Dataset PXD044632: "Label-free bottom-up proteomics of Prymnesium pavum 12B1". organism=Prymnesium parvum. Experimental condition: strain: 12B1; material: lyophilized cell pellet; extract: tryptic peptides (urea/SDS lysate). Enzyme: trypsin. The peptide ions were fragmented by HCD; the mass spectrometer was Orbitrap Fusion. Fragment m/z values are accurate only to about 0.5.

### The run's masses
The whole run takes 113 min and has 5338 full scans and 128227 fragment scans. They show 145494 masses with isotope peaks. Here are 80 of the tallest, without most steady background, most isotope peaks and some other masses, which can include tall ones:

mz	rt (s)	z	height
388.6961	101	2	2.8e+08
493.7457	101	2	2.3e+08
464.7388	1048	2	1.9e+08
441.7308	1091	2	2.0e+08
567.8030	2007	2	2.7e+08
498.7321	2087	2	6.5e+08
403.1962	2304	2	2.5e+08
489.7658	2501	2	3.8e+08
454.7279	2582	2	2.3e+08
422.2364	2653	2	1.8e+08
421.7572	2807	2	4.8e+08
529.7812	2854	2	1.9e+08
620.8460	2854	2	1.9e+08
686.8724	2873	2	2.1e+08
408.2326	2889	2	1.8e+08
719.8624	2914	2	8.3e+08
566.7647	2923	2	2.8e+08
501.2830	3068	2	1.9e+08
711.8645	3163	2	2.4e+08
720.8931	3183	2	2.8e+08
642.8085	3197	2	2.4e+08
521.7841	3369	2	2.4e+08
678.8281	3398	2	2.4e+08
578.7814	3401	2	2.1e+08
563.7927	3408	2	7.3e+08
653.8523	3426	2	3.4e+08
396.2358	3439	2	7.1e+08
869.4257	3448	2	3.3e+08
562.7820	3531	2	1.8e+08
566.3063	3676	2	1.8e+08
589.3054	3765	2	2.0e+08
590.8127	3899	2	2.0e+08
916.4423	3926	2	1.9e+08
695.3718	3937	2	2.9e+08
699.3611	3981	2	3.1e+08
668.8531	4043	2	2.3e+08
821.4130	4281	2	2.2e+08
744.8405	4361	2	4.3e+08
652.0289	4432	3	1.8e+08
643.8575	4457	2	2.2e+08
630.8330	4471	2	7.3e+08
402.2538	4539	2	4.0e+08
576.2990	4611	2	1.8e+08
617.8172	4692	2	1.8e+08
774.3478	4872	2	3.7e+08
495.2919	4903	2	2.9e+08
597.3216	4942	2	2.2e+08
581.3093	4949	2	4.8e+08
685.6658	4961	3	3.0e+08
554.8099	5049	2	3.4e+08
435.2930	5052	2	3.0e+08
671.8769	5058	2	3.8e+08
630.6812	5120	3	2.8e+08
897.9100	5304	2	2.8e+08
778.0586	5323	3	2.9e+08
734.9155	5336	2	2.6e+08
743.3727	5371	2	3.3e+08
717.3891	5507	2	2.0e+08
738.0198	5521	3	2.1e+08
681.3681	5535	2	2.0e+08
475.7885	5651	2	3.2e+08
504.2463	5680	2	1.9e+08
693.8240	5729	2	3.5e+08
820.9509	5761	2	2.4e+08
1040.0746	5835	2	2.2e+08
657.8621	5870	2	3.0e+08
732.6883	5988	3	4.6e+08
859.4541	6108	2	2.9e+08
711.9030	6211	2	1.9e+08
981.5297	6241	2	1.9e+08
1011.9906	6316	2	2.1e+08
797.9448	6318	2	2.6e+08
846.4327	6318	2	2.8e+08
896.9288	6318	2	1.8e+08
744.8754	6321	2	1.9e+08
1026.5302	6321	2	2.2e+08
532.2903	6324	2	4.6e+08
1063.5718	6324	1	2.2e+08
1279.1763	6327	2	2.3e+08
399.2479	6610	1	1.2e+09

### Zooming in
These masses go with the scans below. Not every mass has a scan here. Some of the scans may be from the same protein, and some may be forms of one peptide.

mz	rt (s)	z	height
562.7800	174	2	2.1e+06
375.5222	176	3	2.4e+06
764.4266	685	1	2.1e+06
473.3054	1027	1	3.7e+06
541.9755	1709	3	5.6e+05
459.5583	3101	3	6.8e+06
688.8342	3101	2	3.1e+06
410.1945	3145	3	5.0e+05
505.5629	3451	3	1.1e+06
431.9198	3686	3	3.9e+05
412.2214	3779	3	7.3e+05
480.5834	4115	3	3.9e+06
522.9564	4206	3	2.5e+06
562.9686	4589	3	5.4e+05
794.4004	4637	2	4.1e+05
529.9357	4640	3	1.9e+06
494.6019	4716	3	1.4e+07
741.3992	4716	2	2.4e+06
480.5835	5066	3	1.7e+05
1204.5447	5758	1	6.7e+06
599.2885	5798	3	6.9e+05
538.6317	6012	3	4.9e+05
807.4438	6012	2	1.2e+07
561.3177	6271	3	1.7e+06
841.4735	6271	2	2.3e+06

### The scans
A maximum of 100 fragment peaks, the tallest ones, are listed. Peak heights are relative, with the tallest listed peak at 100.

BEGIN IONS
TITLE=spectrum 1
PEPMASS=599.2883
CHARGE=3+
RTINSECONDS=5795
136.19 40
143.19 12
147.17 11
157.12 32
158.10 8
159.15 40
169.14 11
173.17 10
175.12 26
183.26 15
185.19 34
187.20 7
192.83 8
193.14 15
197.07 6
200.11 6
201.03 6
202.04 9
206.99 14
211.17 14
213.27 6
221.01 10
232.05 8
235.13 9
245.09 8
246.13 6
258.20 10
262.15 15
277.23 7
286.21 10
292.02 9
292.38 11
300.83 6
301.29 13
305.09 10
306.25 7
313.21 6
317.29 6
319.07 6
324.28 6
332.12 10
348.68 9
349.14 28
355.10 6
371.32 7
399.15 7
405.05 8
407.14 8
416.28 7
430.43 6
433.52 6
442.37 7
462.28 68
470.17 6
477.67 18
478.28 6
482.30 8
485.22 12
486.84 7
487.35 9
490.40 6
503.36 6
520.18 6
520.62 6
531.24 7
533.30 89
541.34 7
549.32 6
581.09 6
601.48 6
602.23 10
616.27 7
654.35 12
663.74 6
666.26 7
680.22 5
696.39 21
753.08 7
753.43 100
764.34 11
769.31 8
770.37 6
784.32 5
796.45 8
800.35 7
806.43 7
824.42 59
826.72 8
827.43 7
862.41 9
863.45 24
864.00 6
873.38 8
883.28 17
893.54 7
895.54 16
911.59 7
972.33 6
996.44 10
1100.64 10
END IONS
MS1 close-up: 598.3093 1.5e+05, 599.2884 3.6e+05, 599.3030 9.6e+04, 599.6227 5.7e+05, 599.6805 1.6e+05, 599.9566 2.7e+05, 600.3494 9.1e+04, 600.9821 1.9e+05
Proposed peptide: IAWNDAETAAGYALSSR - 99%
Peak assignments: 136.19 imm Y | 157.12 a2+ or y1-H2O+ | 159.15 imm W | 175.12 y1+ | 185.19 b2+ | 245.09 y2-NH3+ | 262.15 y2+ | 332.12 y3-NH3+ | 348.68 y6++ | 349.14 y3+ | 371.32 b3+ | 462.28 y4+ | 485.22 b4+ | 486.84 b9++ | 533.30 y5+ | 654.35 b6-NH3+ | 696.39 y6+ | 753.43 y7+ | 800.35 b7+ | 824.42 y8+ | 895.54 y9+ | 996.44 y10+ | 1100.64 b11+

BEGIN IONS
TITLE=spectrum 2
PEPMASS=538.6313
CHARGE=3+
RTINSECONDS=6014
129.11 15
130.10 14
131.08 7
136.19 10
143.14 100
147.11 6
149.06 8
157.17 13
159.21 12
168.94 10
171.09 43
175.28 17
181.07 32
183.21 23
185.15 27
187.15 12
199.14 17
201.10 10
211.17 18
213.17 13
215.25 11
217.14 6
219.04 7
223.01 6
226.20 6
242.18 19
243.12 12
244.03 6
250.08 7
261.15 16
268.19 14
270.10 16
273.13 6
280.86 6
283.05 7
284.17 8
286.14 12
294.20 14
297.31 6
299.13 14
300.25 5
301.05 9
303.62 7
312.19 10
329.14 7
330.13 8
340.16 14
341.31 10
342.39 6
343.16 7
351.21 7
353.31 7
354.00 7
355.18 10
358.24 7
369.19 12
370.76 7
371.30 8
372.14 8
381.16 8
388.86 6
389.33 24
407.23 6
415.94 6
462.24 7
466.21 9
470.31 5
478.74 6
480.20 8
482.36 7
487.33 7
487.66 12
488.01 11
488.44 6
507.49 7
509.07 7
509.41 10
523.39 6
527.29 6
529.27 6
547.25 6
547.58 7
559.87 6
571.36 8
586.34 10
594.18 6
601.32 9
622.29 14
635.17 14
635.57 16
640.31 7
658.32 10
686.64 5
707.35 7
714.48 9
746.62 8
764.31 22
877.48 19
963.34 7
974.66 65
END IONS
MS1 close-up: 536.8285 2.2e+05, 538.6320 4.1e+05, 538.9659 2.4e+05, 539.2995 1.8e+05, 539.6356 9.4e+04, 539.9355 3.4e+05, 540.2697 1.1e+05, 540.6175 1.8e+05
Proposed peptide: GLASPTLPLEFVQNK - 99%
Peak assignments: 129.11 y1-H2O+ | 143.14 a2+ | 147.11 y1+ | 171.09 b2+ | 242.18 b3+ | 261.15 y2+ | 329.14 b4+ | 369.19 b8++ | 372.14 y3-NH3+ | 389.33 y3+ | 470.31 y4-H2O+ | 487.66 y8++ | 527.29 b6+ | 640.31 b7+ | 764.31 y6+ | 877.48 y7+ | 974.66 y8+

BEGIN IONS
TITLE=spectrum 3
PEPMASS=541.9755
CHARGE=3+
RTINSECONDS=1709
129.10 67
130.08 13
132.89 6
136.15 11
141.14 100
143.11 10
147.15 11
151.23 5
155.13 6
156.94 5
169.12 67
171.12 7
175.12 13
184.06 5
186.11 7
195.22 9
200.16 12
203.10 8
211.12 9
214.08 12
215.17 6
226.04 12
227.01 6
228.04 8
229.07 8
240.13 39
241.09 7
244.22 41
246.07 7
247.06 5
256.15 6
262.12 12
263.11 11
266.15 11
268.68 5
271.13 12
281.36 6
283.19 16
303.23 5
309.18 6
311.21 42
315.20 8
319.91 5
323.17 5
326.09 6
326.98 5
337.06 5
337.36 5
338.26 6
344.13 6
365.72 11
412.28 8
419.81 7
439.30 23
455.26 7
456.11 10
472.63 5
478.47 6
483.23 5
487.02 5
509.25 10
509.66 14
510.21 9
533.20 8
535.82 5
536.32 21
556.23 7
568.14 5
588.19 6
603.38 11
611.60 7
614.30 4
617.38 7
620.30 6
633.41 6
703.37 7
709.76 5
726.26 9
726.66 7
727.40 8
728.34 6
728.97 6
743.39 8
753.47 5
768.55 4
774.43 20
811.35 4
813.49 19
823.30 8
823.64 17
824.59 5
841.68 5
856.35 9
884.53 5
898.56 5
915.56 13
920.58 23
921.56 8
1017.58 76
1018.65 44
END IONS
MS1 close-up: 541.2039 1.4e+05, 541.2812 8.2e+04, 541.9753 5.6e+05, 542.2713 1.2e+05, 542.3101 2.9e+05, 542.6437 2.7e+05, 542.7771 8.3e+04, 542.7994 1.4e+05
Proposed peptide: APPAAAKPPPPAATAAPK - 99%
Peak assignments: 129.10 y1-H2O+ | 141.14 a2+ | 147.15 y1+ | 169.12 b2+ | 244.22 y2+ | 266.15 b3+ | 315.20 y3+ | 337.36 b4+ | 412.28 y9++ | 509.66 y11++ | 536.32 precursor-H2O+++ | 823.64 y9+ | 824.59 y9+ isotope | 898.56 b10+ | 920.58 y10+ | 921.56 y10+ isotope | 1017.58 y11+ | 1018.65 y11+ isotope

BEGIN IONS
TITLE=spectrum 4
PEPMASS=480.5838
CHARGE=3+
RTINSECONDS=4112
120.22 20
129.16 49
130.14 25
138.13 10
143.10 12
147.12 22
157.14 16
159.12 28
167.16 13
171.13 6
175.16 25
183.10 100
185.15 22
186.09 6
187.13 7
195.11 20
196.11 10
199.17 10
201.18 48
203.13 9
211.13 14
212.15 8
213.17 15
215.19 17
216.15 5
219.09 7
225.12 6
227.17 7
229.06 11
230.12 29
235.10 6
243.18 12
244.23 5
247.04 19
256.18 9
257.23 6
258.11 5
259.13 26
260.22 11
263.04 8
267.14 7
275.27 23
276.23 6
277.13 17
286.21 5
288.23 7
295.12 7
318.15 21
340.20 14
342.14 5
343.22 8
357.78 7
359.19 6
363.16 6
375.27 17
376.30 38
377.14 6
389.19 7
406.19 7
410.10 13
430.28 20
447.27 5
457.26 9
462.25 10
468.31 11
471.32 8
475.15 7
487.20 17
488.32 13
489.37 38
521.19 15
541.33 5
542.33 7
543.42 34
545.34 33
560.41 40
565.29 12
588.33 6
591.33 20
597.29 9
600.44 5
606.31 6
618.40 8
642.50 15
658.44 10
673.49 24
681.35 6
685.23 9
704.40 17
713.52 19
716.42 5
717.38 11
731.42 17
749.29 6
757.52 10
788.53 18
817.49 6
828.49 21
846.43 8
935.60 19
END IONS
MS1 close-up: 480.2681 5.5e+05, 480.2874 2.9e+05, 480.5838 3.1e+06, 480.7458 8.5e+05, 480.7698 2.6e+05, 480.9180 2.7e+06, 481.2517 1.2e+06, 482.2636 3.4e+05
Proposed peptide: EVEM[+15.9949]FDLALTKK - 99%
Peak assignments: 120.22 imm F | 129.16 y1-H2O+ | 138.13 y2++ | 147.12 y1+ | 201.18 a2+ | 211.13 b2-H2O+ | 229.06 b2+ | 275.27 y2+ | 340.20 b3-H2O+ | 375.27 b6-H2O++ | 376.30 y3+ | 377.14 y3+ isotope | 468.31 y8++ | 471.32 y4-H2O+ | 487.20 b4-H2O+ | 489.37 y4+ | 543.42 y5-NH3+ | 560.41 y5+ | 606.31 y10++ | 673.49 y6+ | 749.29 b6-H2O+ | 788.53 y7+ | 935.60 y8+

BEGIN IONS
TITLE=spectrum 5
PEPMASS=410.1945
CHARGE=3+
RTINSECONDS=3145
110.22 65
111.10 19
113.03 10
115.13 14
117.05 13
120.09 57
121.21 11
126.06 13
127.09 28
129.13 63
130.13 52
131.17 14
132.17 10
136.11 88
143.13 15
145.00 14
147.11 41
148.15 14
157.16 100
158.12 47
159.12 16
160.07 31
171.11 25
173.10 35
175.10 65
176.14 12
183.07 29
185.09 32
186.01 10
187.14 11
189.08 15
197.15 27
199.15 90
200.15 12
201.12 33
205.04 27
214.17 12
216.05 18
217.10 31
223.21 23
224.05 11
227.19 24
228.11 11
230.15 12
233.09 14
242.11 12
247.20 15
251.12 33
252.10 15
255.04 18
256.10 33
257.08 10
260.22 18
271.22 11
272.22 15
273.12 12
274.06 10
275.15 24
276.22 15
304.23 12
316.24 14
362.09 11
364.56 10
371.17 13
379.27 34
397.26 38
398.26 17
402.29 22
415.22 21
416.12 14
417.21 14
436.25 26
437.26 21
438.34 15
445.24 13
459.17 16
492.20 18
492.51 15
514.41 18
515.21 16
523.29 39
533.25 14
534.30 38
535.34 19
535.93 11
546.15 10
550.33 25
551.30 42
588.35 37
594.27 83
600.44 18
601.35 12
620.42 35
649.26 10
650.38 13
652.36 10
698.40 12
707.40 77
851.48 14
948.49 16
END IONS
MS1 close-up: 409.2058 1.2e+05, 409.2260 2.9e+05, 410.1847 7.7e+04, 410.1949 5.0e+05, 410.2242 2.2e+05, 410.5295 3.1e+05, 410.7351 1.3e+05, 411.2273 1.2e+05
Proposed peptide: not identified

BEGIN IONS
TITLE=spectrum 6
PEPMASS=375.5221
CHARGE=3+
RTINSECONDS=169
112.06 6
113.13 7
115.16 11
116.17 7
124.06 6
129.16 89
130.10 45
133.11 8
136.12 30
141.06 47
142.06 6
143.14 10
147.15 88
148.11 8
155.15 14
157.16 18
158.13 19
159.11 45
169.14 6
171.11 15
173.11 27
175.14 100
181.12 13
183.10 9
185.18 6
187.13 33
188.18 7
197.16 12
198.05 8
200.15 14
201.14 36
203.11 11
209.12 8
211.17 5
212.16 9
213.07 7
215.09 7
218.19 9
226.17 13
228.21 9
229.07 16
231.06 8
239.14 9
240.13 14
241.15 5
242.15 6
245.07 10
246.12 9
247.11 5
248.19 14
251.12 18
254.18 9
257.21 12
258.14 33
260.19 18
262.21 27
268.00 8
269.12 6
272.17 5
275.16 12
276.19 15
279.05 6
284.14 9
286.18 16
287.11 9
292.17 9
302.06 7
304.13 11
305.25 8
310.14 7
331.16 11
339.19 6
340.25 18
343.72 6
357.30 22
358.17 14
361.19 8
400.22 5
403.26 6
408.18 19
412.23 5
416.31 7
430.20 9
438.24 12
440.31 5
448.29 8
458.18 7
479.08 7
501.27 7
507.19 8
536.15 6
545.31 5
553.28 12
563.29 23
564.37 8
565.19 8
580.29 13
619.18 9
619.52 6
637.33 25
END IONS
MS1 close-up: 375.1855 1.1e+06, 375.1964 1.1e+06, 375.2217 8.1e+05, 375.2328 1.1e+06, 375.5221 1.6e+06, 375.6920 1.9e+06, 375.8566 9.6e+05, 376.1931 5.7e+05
Proposed peptide: AKTEAADYQK - 90%
Peak assignments: 129.16 y1-H2O+ | 136.12 imm Y | 147.15 y1+ | 200.15 b2+ | 251.12 b5++ | 275.16 y2+ | 430.20 b4+ | 438.24 y3+ | 501.27 b5+ | 553.28 y4+

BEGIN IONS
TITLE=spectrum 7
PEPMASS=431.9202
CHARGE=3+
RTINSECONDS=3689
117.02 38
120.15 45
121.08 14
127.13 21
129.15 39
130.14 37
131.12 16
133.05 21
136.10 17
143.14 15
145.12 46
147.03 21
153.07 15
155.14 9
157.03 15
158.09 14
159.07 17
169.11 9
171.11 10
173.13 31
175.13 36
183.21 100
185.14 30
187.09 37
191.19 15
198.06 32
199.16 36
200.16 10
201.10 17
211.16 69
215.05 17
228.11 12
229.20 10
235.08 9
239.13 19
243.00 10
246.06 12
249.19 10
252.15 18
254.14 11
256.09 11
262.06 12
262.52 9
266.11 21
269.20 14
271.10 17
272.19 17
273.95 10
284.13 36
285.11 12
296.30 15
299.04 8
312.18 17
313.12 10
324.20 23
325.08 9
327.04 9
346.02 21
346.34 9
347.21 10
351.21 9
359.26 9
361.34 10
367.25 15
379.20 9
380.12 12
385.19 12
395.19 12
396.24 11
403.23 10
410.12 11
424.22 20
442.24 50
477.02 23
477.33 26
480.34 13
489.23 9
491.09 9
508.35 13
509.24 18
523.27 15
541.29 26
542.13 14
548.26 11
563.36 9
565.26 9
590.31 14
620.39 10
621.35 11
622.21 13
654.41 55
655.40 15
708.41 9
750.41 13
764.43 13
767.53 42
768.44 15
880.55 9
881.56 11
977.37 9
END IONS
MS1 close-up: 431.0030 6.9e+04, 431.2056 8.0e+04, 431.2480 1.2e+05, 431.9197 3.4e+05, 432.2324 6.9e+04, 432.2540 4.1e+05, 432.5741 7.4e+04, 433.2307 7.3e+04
Proposed peptide: GSATPLLLVGTHK - 99%
Peak assignments: 117.02 a2+ | 129.15 y1-H2O+ | 145.12 b2+ | 147.03 y1+ | 198.06 b3-H2O+ | 266.11 y2-H2O+ | 284.13 y2+ | 367.25 y3-H2O+ | 385.19 y3+ | 424.22 y4-H2O+ | 442.24 y4+ | 489.23 y9++ | 523.27 y5-H2O+ | 541.29 y5+ | 654.41 y6+ | 655.40 y6+ isotope | 767.53 y7+ | 768.44 y7+ isotope | 880.55 y8+

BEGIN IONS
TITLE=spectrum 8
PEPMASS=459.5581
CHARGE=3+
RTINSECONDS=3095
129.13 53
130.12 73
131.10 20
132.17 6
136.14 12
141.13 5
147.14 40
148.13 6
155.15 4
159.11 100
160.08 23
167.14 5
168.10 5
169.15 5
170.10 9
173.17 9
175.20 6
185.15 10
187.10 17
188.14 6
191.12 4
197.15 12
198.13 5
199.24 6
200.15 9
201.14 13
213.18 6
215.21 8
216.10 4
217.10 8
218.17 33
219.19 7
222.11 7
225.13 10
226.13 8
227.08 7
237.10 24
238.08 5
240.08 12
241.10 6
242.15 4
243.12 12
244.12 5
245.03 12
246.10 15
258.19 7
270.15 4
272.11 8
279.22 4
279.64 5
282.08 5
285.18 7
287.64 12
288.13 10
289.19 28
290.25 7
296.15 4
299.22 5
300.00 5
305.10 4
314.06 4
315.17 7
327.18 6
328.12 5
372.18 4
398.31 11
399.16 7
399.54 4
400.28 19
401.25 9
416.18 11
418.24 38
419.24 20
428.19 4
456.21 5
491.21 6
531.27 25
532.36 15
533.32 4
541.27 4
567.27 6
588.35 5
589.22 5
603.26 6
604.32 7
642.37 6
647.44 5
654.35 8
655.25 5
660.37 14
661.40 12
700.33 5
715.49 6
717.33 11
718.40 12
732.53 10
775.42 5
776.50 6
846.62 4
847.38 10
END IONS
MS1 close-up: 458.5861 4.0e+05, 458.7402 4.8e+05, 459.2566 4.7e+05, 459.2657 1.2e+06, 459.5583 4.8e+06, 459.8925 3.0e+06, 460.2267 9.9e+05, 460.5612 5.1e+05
Proposed peptide: KEGTWDEIEAAK - 99%
Peak assignments: 129.13 y1-H2O+ | 147.14 y1+ | 159.11 imm W | 200.15 y2-H2O+ | 201.14 y2-NH3+ | 218.17 y2+ | 258.19 b2+ | 289.19 y3+ | 315.17 b3+ | 398.31 b4-H2O+ | 416.18 b4+ | 418.24 y4+ | 531.27 y5+ | 660.37 y6+ | 717.33 b6+ | 775.42 y7+

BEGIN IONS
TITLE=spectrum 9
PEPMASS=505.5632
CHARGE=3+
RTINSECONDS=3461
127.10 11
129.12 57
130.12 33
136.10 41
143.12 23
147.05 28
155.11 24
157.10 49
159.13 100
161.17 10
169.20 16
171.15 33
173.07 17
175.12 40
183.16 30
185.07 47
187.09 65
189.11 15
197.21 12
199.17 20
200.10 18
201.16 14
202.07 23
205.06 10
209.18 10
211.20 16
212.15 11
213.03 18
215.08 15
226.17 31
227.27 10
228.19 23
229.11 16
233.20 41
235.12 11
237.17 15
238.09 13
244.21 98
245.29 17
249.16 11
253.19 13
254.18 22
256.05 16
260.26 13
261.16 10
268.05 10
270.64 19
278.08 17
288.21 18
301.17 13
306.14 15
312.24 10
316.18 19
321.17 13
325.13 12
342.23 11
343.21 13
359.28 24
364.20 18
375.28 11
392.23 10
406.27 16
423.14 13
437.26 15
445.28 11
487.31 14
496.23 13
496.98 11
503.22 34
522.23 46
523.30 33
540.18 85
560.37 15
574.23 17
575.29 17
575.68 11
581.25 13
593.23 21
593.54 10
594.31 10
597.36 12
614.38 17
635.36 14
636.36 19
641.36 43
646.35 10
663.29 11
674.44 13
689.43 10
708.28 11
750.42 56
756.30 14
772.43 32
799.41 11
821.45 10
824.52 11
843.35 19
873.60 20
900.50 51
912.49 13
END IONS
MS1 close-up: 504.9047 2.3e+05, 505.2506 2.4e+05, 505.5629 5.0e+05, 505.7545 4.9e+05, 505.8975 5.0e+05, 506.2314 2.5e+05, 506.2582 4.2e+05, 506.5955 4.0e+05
Proposed peptide: DASNNLGAMTPHMR - 99%
Peak assignments: 157.10 y1-H2O+ | 159.13 a2+ | 175.12 y1+ | 187.09 b2+ | 288.21 y2-H2O+ | 306.14 y2+ | 522.23 y4-H2O+ | 540.18 y4+ | 641.36 y5+ | 772.43 y6+ | 843.35 y7+ | 900.50 y8+

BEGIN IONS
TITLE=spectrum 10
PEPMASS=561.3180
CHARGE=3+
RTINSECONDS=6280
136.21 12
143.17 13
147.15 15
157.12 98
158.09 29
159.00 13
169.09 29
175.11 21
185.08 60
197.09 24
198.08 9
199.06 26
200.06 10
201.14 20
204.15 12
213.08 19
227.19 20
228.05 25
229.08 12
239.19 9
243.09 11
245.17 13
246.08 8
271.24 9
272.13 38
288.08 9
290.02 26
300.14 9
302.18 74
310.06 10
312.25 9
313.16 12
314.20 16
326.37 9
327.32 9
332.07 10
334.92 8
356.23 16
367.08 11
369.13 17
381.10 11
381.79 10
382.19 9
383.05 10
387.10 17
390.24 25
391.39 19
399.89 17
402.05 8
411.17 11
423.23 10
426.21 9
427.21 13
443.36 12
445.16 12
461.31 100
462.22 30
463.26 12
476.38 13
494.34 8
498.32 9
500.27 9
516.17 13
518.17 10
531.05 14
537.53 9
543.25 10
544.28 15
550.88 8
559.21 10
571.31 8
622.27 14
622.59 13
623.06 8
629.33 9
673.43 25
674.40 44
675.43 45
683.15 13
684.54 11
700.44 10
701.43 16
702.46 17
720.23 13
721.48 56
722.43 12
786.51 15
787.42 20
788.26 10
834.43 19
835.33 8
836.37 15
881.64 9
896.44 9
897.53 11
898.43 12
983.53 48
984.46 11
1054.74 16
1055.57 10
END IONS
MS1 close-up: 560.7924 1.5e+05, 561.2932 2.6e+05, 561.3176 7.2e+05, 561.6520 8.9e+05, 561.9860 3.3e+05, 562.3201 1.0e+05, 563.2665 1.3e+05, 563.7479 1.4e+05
Proposed peptide: ALESDLAPVLIVATNR - 99%
Peak assignments: 157.12 a2+ or y1-H2O+ | 175.11 y1+ | 185.08 b2+ | 272.13 y2-NH3+ | 314.20 b3+ | 390.24 y3+ | 443.36 y8++ | 461.31 y4+ | 462.22 y4+ isotope | 516.17 b5+ | 629.33 b6+ | 673.43 y6+ | 700.44 b7+ | 786.51 y7+ | 896.44 b9+

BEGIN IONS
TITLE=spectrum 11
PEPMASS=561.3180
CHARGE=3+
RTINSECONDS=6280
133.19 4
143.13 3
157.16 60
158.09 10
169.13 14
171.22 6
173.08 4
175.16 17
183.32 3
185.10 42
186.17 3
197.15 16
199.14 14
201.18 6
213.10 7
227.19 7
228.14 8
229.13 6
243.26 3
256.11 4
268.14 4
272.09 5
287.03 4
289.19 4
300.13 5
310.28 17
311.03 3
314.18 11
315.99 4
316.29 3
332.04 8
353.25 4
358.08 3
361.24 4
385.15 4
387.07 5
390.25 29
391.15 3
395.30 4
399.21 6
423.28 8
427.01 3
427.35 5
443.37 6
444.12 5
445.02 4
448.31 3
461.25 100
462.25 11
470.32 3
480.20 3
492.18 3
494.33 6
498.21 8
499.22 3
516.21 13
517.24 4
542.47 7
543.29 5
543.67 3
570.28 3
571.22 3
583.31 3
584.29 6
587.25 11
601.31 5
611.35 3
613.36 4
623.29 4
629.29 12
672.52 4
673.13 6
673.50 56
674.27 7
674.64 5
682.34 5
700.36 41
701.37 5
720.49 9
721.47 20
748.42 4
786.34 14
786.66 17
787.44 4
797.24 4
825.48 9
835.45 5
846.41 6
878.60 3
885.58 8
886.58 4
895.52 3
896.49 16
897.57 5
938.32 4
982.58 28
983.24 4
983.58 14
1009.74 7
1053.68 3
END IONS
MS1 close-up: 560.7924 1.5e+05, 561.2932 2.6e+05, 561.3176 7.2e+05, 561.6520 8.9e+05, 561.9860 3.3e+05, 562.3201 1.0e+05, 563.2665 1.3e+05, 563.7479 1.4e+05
Same precursor as scan 10 and at about the same time. The peaks in common include that scan's b6+, b7+, b9+, y1+, y3+, y4+, y6+ and y7+.
Proposed peptide: ALESDLAPVLIVATNR - 99%
Peak assignments: 157.16 a2+ or y1-H2O+ | 175.16 y1+ | 185.10 b2+ | 289.19 y2+ | 314.18 b3+ | 390.25 y3+ | 391.15 y3+ isotope | 461.25 y4+ | 462.25 y4+ isotope | 498.21 b5-H2O+ | 499.22 b5-H2O+ isotope | 516.21 b5+ | 517.24 b5+ isotope | 629.29 b6+ | 673.50 y6+ | 682.34 b7-H2O+ | 700.36 b7+ | 701.37 b7+ isotope | 786.66 y7+ | 885.58 y8+ | 886.58 y8+ isotope | 896.49 b9+ | 897.57 b9+ isotope | 982.58 y9+ | 1053.68 y10+

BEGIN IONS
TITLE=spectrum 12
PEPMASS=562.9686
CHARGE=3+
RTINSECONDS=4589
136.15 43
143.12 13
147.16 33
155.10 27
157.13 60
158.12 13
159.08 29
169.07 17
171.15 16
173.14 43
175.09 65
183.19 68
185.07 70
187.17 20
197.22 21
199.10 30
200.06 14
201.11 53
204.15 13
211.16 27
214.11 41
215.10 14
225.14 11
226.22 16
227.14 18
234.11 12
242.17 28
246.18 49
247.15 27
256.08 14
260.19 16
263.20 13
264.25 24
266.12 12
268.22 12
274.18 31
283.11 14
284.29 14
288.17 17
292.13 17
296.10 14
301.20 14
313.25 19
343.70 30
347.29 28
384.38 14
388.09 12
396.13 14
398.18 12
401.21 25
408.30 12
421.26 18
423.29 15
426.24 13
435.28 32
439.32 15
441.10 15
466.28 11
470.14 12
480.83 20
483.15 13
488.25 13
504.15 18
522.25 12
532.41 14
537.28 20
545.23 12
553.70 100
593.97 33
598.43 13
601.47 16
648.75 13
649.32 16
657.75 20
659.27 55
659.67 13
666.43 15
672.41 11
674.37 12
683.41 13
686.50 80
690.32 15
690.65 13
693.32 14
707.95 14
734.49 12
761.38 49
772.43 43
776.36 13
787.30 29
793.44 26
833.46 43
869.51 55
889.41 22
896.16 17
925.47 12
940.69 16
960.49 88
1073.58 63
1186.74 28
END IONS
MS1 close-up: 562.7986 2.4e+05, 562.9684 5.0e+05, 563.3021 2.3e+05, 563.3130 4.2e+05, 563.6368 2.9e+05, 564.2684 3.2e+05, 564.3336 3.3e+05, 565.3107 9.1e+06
Proposed peptide: LSTAQLLAQAEEKER - 99%
Peak assignments: 157.13 y1-H2O+ | 173.14 a2+ | 175.09 y1+ | 201.11 b2+ | 274.18 a3+ | 480.83 y8++ | 537.28 y9++ | 593.97 y10++ | 690.32 y5+ | 693.32 y12++ | 761.38 y6+ | 889.41 y7+ | 960.49 y8+ | 1073.58 y9+ | 1186.74 y10+

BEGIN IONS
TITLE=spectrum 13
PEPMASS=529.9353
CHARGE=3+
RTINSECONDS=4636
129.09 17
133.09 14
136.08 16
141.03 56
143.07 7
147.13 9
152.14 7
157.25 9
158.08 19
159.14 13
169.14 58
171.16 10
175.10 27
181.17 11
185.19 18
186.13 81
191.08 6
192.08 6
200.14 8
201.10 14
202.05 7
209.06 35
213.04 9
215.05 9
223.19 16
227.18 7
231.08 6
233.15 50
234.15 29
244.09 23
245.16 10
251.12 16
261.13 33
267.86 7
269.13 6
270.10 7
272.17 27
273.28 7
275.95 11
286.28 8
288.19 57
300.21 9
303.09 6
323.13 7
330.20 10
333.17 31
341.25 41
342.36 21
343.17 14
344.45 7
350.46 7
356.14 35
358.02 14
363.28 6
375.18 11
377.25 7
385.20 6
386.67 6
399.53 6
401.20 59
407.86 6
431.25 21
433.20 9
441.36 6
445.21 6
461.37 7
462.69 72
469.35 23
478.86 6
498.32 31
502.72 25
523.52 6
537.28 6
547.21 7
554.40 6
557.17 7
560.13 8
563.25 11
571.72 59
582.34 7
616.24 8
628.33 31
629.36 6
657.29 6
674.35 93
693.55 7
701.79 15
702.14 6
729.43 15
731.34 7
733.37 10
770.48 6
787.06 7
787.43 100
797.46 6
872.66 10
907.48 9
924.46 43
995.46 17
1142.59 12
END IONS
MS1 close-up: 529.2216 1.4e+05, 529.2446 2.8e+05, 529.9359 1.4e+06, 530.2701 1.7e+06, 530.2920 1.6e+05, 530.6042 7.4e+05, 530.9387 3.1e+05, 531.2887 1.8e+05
Proposed peptide: ANFLFAHLNEQQR - 99%
Peak assignments: 152.14 y2++ | 158.08 a2+ or y1-NH3+ | 175.10 y1+ | 186.13 b2+ | 333.17 b3+ | 401.20 b7++ | 431.25 y3+ | 462.69 y7++ | 498.32 y8++ | 571.72 y9++ | 628.33 y10++ | 657.29 y5-NH3+ | 674.35 y5+ | 701.79 y11++ | 787.43 y6+ | 907.48 y7-NH3+ | 924.46 y7+ | 995.46 y8+ | 1142.59 y9+

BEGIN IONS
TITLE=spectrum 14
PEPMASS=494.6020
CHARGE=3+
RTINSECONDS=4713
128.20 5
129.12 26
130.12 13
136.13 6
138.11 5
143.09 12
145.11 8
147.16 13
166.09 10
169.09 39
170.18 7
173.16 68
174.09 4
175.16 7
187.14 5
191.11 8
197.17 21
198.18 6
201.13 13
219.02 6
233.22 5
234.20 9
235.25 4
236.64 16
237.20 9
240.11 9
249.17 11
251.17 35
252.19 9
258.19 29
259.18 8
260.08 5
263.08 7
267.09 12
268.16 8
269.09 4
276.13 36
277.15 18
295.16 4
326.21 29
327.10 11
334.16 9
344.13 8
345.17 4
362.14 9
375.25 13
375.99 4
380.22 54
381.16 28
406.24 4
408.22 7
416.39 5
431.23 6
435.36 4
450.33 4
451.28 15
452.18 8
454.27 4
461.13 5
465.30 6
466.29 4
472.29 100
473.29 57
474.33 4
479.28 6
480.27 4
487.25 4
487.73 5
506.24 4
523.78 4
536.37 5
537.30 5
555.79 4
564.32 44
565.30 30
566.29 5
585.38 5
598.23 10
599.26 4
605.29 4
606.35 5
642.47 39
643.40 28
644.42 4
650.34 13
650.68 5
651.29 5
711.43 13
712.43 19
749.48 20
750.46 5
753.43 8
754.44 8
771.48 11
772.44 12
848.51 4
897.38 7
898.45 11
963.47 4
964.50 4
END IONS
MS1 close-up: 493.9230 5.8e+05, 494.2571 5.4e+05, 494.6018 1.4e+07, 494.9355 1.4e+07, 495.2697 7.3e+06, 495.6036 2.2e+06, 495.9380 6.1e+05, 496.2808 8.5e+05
Proposed peptide: IHEIAFEGLPVEK - 99%
Peak assignments: 129.12 y1-H2O+ | 147.16 y1+ | 236.64 y4++ | 251.17 b2+ | 258.19 y2-H2O+ | 276.13 y2+ | 362.14 b3-H2O+ | 375.25 y3+ | 380.22 b3+ | 454.27 y4-H2O+ | 472.29 y4+ | 564.32 b5+ | 585.38 y5+ | 642.47 y6+ | 711.43 b6+ | 754.44 y7-NH3+ | 771.48 y7+ | 897.38 b8+

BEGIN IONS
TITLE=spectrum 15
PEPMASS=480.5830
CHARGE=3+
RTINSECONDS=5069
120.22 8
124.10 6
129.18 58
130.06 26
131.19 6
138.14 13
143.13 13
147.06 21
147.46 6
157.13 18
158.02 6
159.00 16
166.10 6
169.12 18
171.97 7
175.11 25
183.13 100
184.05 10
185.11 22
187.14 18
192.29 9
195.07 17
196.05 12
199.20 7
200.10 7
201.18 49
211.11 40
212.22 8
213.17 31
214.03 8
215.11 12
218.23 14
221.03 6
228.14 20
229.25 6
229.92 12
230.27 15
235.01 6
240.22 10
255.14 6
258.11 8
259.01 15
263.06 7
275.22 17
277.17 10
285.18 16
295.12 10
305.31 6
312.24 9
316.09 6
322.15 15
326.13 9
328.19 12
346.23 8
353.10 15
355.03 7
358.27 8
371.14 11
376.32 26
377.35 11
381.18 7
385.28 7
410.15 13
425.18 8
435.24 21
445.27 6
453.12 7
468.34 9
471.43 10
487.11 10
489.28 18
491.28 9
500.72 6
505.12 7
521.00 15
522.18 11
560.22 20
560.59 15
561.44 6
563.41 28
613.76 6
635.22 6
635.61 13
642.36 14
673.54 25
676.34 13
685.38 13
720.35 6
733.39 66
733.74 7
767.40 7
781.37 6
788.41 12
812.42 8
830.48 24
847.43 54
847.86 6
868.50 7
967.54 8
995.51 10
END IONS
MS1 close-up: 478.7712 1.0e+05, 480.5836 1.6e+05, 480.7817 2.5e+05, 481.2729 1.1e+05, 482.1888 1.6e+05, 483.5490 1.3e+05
Same precursor as scan 4, but 16 min later. Recurring here: that scan's y1+, y2+, y3+, y4+, y5+, y6+, y7+ and y8++.
Proposed peptide: EVEM[+15.9949]FDLALTKK - 99%
Peak assignments: 120.22 imm F | 129.18 y1-H2O+ | 147.06 y1+ | 201.18 a2+ | 211.11 b2-H2O+ | 275.22 y2+ | 358.27 b3+ or y3-H2O+ | 376.32 y3+ | 468.34 y8++ | 487.11 b4-H2O+ | 489.28 y4+ | 505.12 b4+ | 560.22 y5+ | 673.54 y6+ | 767.40 b6+ | 788.41 y7+

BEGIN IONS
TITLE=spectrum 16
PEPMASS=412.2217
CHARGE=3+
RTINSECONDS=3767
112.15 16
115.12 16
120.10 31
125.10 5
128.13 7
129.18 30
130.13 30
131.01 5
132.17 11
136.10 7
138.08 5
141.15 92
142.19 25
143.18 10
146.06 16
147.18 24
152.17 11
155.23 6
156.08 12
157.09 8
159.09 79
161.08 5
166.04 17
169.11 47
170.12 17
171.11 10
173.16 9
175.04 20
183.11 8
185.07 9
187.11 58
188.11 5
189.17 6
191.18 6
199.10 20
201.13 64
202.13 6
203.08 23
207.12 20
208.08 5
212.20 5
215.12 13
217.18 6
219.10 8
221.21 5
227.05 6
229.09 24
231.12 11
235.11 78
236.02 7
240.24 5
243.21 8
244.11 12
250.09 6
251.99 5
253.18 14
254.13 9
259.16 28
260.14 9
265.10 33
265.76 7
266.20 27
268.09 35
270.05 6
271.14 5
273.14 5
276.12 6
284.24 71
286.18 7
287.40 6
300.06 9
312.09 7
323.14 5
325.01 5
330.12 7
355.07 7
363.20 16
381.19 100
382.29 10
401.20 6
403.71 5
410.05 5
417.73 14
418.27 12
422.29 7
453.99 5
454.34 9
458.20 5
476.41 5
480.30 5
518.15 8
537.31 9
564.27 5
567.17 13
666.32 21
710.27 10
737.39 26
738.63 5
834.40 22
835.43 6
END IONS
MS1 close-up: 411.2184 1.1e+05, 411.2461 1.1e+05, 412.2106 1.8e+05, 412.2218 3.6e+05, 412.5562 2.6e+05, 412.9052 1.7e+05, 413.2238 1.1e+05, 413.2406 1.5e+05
Proposed peptide: ADLTPAVWPHK - 99%
Peak assignments: 129.18 y1-H2O+ | 147.18 y1+ | 159.09 imm W | 187.11 b2+ | 201.13 b4++ | 284.24 y2+ | 300.06 b3+ | 363.20 y3-H2O+ | 381.19 y3+ | 382.29 y3+ isotope | 401.20 b4+ | 417.73 y7++ | 567.17 y4+ | 666.32 y5+ | 737.39 y6+ | 834.40 y7+ | 835.43 y7+ isotope

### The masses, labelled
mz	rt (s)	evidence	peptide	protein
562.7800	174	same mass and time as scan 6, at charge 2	AKTEAADYQK	40S ribosomal protein S6 (A0AB34IP16)
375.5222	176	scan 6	AKTEAADYQK	40S ribosomal protein S6 (A0AB34IP16)
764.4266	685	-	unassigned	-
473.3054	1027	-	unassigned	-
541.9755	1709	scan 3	APPAAAKPPPPAATAAPK	BZIP domain-containing protein (A0AB34IST7)
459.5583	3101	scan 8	KEGTWDEIEAAK	Glycerol-3-phosphate dehydrogenase [NAD(+)] (A0AB34J9N5)
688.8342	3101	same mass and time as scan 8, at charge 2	KEGTWDEIEAAK	Glycerol-3-phosphate dehydrogenase [NAD(+)] (A0AB34J9N5)
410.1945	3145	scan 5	unassigned	-
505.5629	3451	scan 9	DASNNLGAMTPHMR	glucan endo-1,3-beta-D-glucosidase (A0AB34K8Y8)
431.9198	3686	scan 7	GSATPLLLVGTHK	TIR domain-containing protein (A0AB34I822)
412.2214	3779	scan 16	ADLTPAVWPHK	UTP--glucose-1-phosphate uridylyltransferase (A0AB34IXM8)
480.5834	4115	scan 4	EVEM[+15.9949]FDLALTKK	Uncharacterized protein (A0AB34IGJ4)
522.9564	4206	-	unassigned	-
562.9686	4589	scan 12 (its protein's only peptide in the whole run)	LSTAQLLAQAEEKER	Ribosomal RNA-processing protein 14/surfeit locus protein 6 C-terminal domain-containing protein (A0AB34JHR5) (rests on one peptide)
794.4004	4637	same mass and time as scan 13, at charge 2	ANFLFAHLNEQQR	protein-serine/threonine phosphatase (A0AB34K651)
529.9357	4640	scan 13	ANFLFAHLNEQQR	protein-serine/threonine phosphatase (A0AB34K651)
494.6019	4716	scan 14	IHEIAFEGLPVEK	Glycerol-3-phosphate dehydrogenase [NAD(+)] (A0AB34J9N5)
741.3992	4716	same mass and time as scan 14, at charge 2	IHEIAFEGLPVEK	Glycerol-3-phosphate dehydrogenase [NAD(+)] (A0AB34J9N5)
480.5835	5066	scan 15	EVEM[+15.9949]FDLALTKK	Uncharacterized protein (A0AB34IGJ4)
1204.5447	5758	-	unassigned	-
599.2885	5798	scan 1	IAWNDAETAAGYALSSR	Propionyl-CoA carboxylase alpha chain, mitochondrial (A0AB34JU76)
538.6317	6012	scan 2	GLASPTLPLEFVQNK	UTP--glucose-1-phosphate uridylyltransferase (A0AB34IXM8)
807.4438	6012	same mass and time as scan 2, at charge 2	GLASPTLPLEFVQNK	UTP--glucose-1-phosphate uridylyltransferase (A0AB34IXM8)
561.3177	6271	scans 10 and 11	ALESDLAPVLIVATNR	RuvB-like helicase (A0AB34JHG6)
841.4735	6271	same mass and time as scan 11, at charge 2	ALESDLAPVLIVATNR	RuvB-like helicase (A0AB34JHG6)

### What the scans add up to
- Scans 2 and 16: 2 peptides of UTP--glucose-1-phosphate uridylyltransferase (AB1Y20_007697, A0AB34IXM8). These scans cover residues 161-175 and 182-192 of its 484 residues.
- Scans 8 and 14: 2 peptides of Glycerol-3-phosphate dehydrogenase [NAD(+)] (AB1Y20_003030, A0AB34J9N5). These scans cover residues 303-314 and 348-360 of its 364 residues.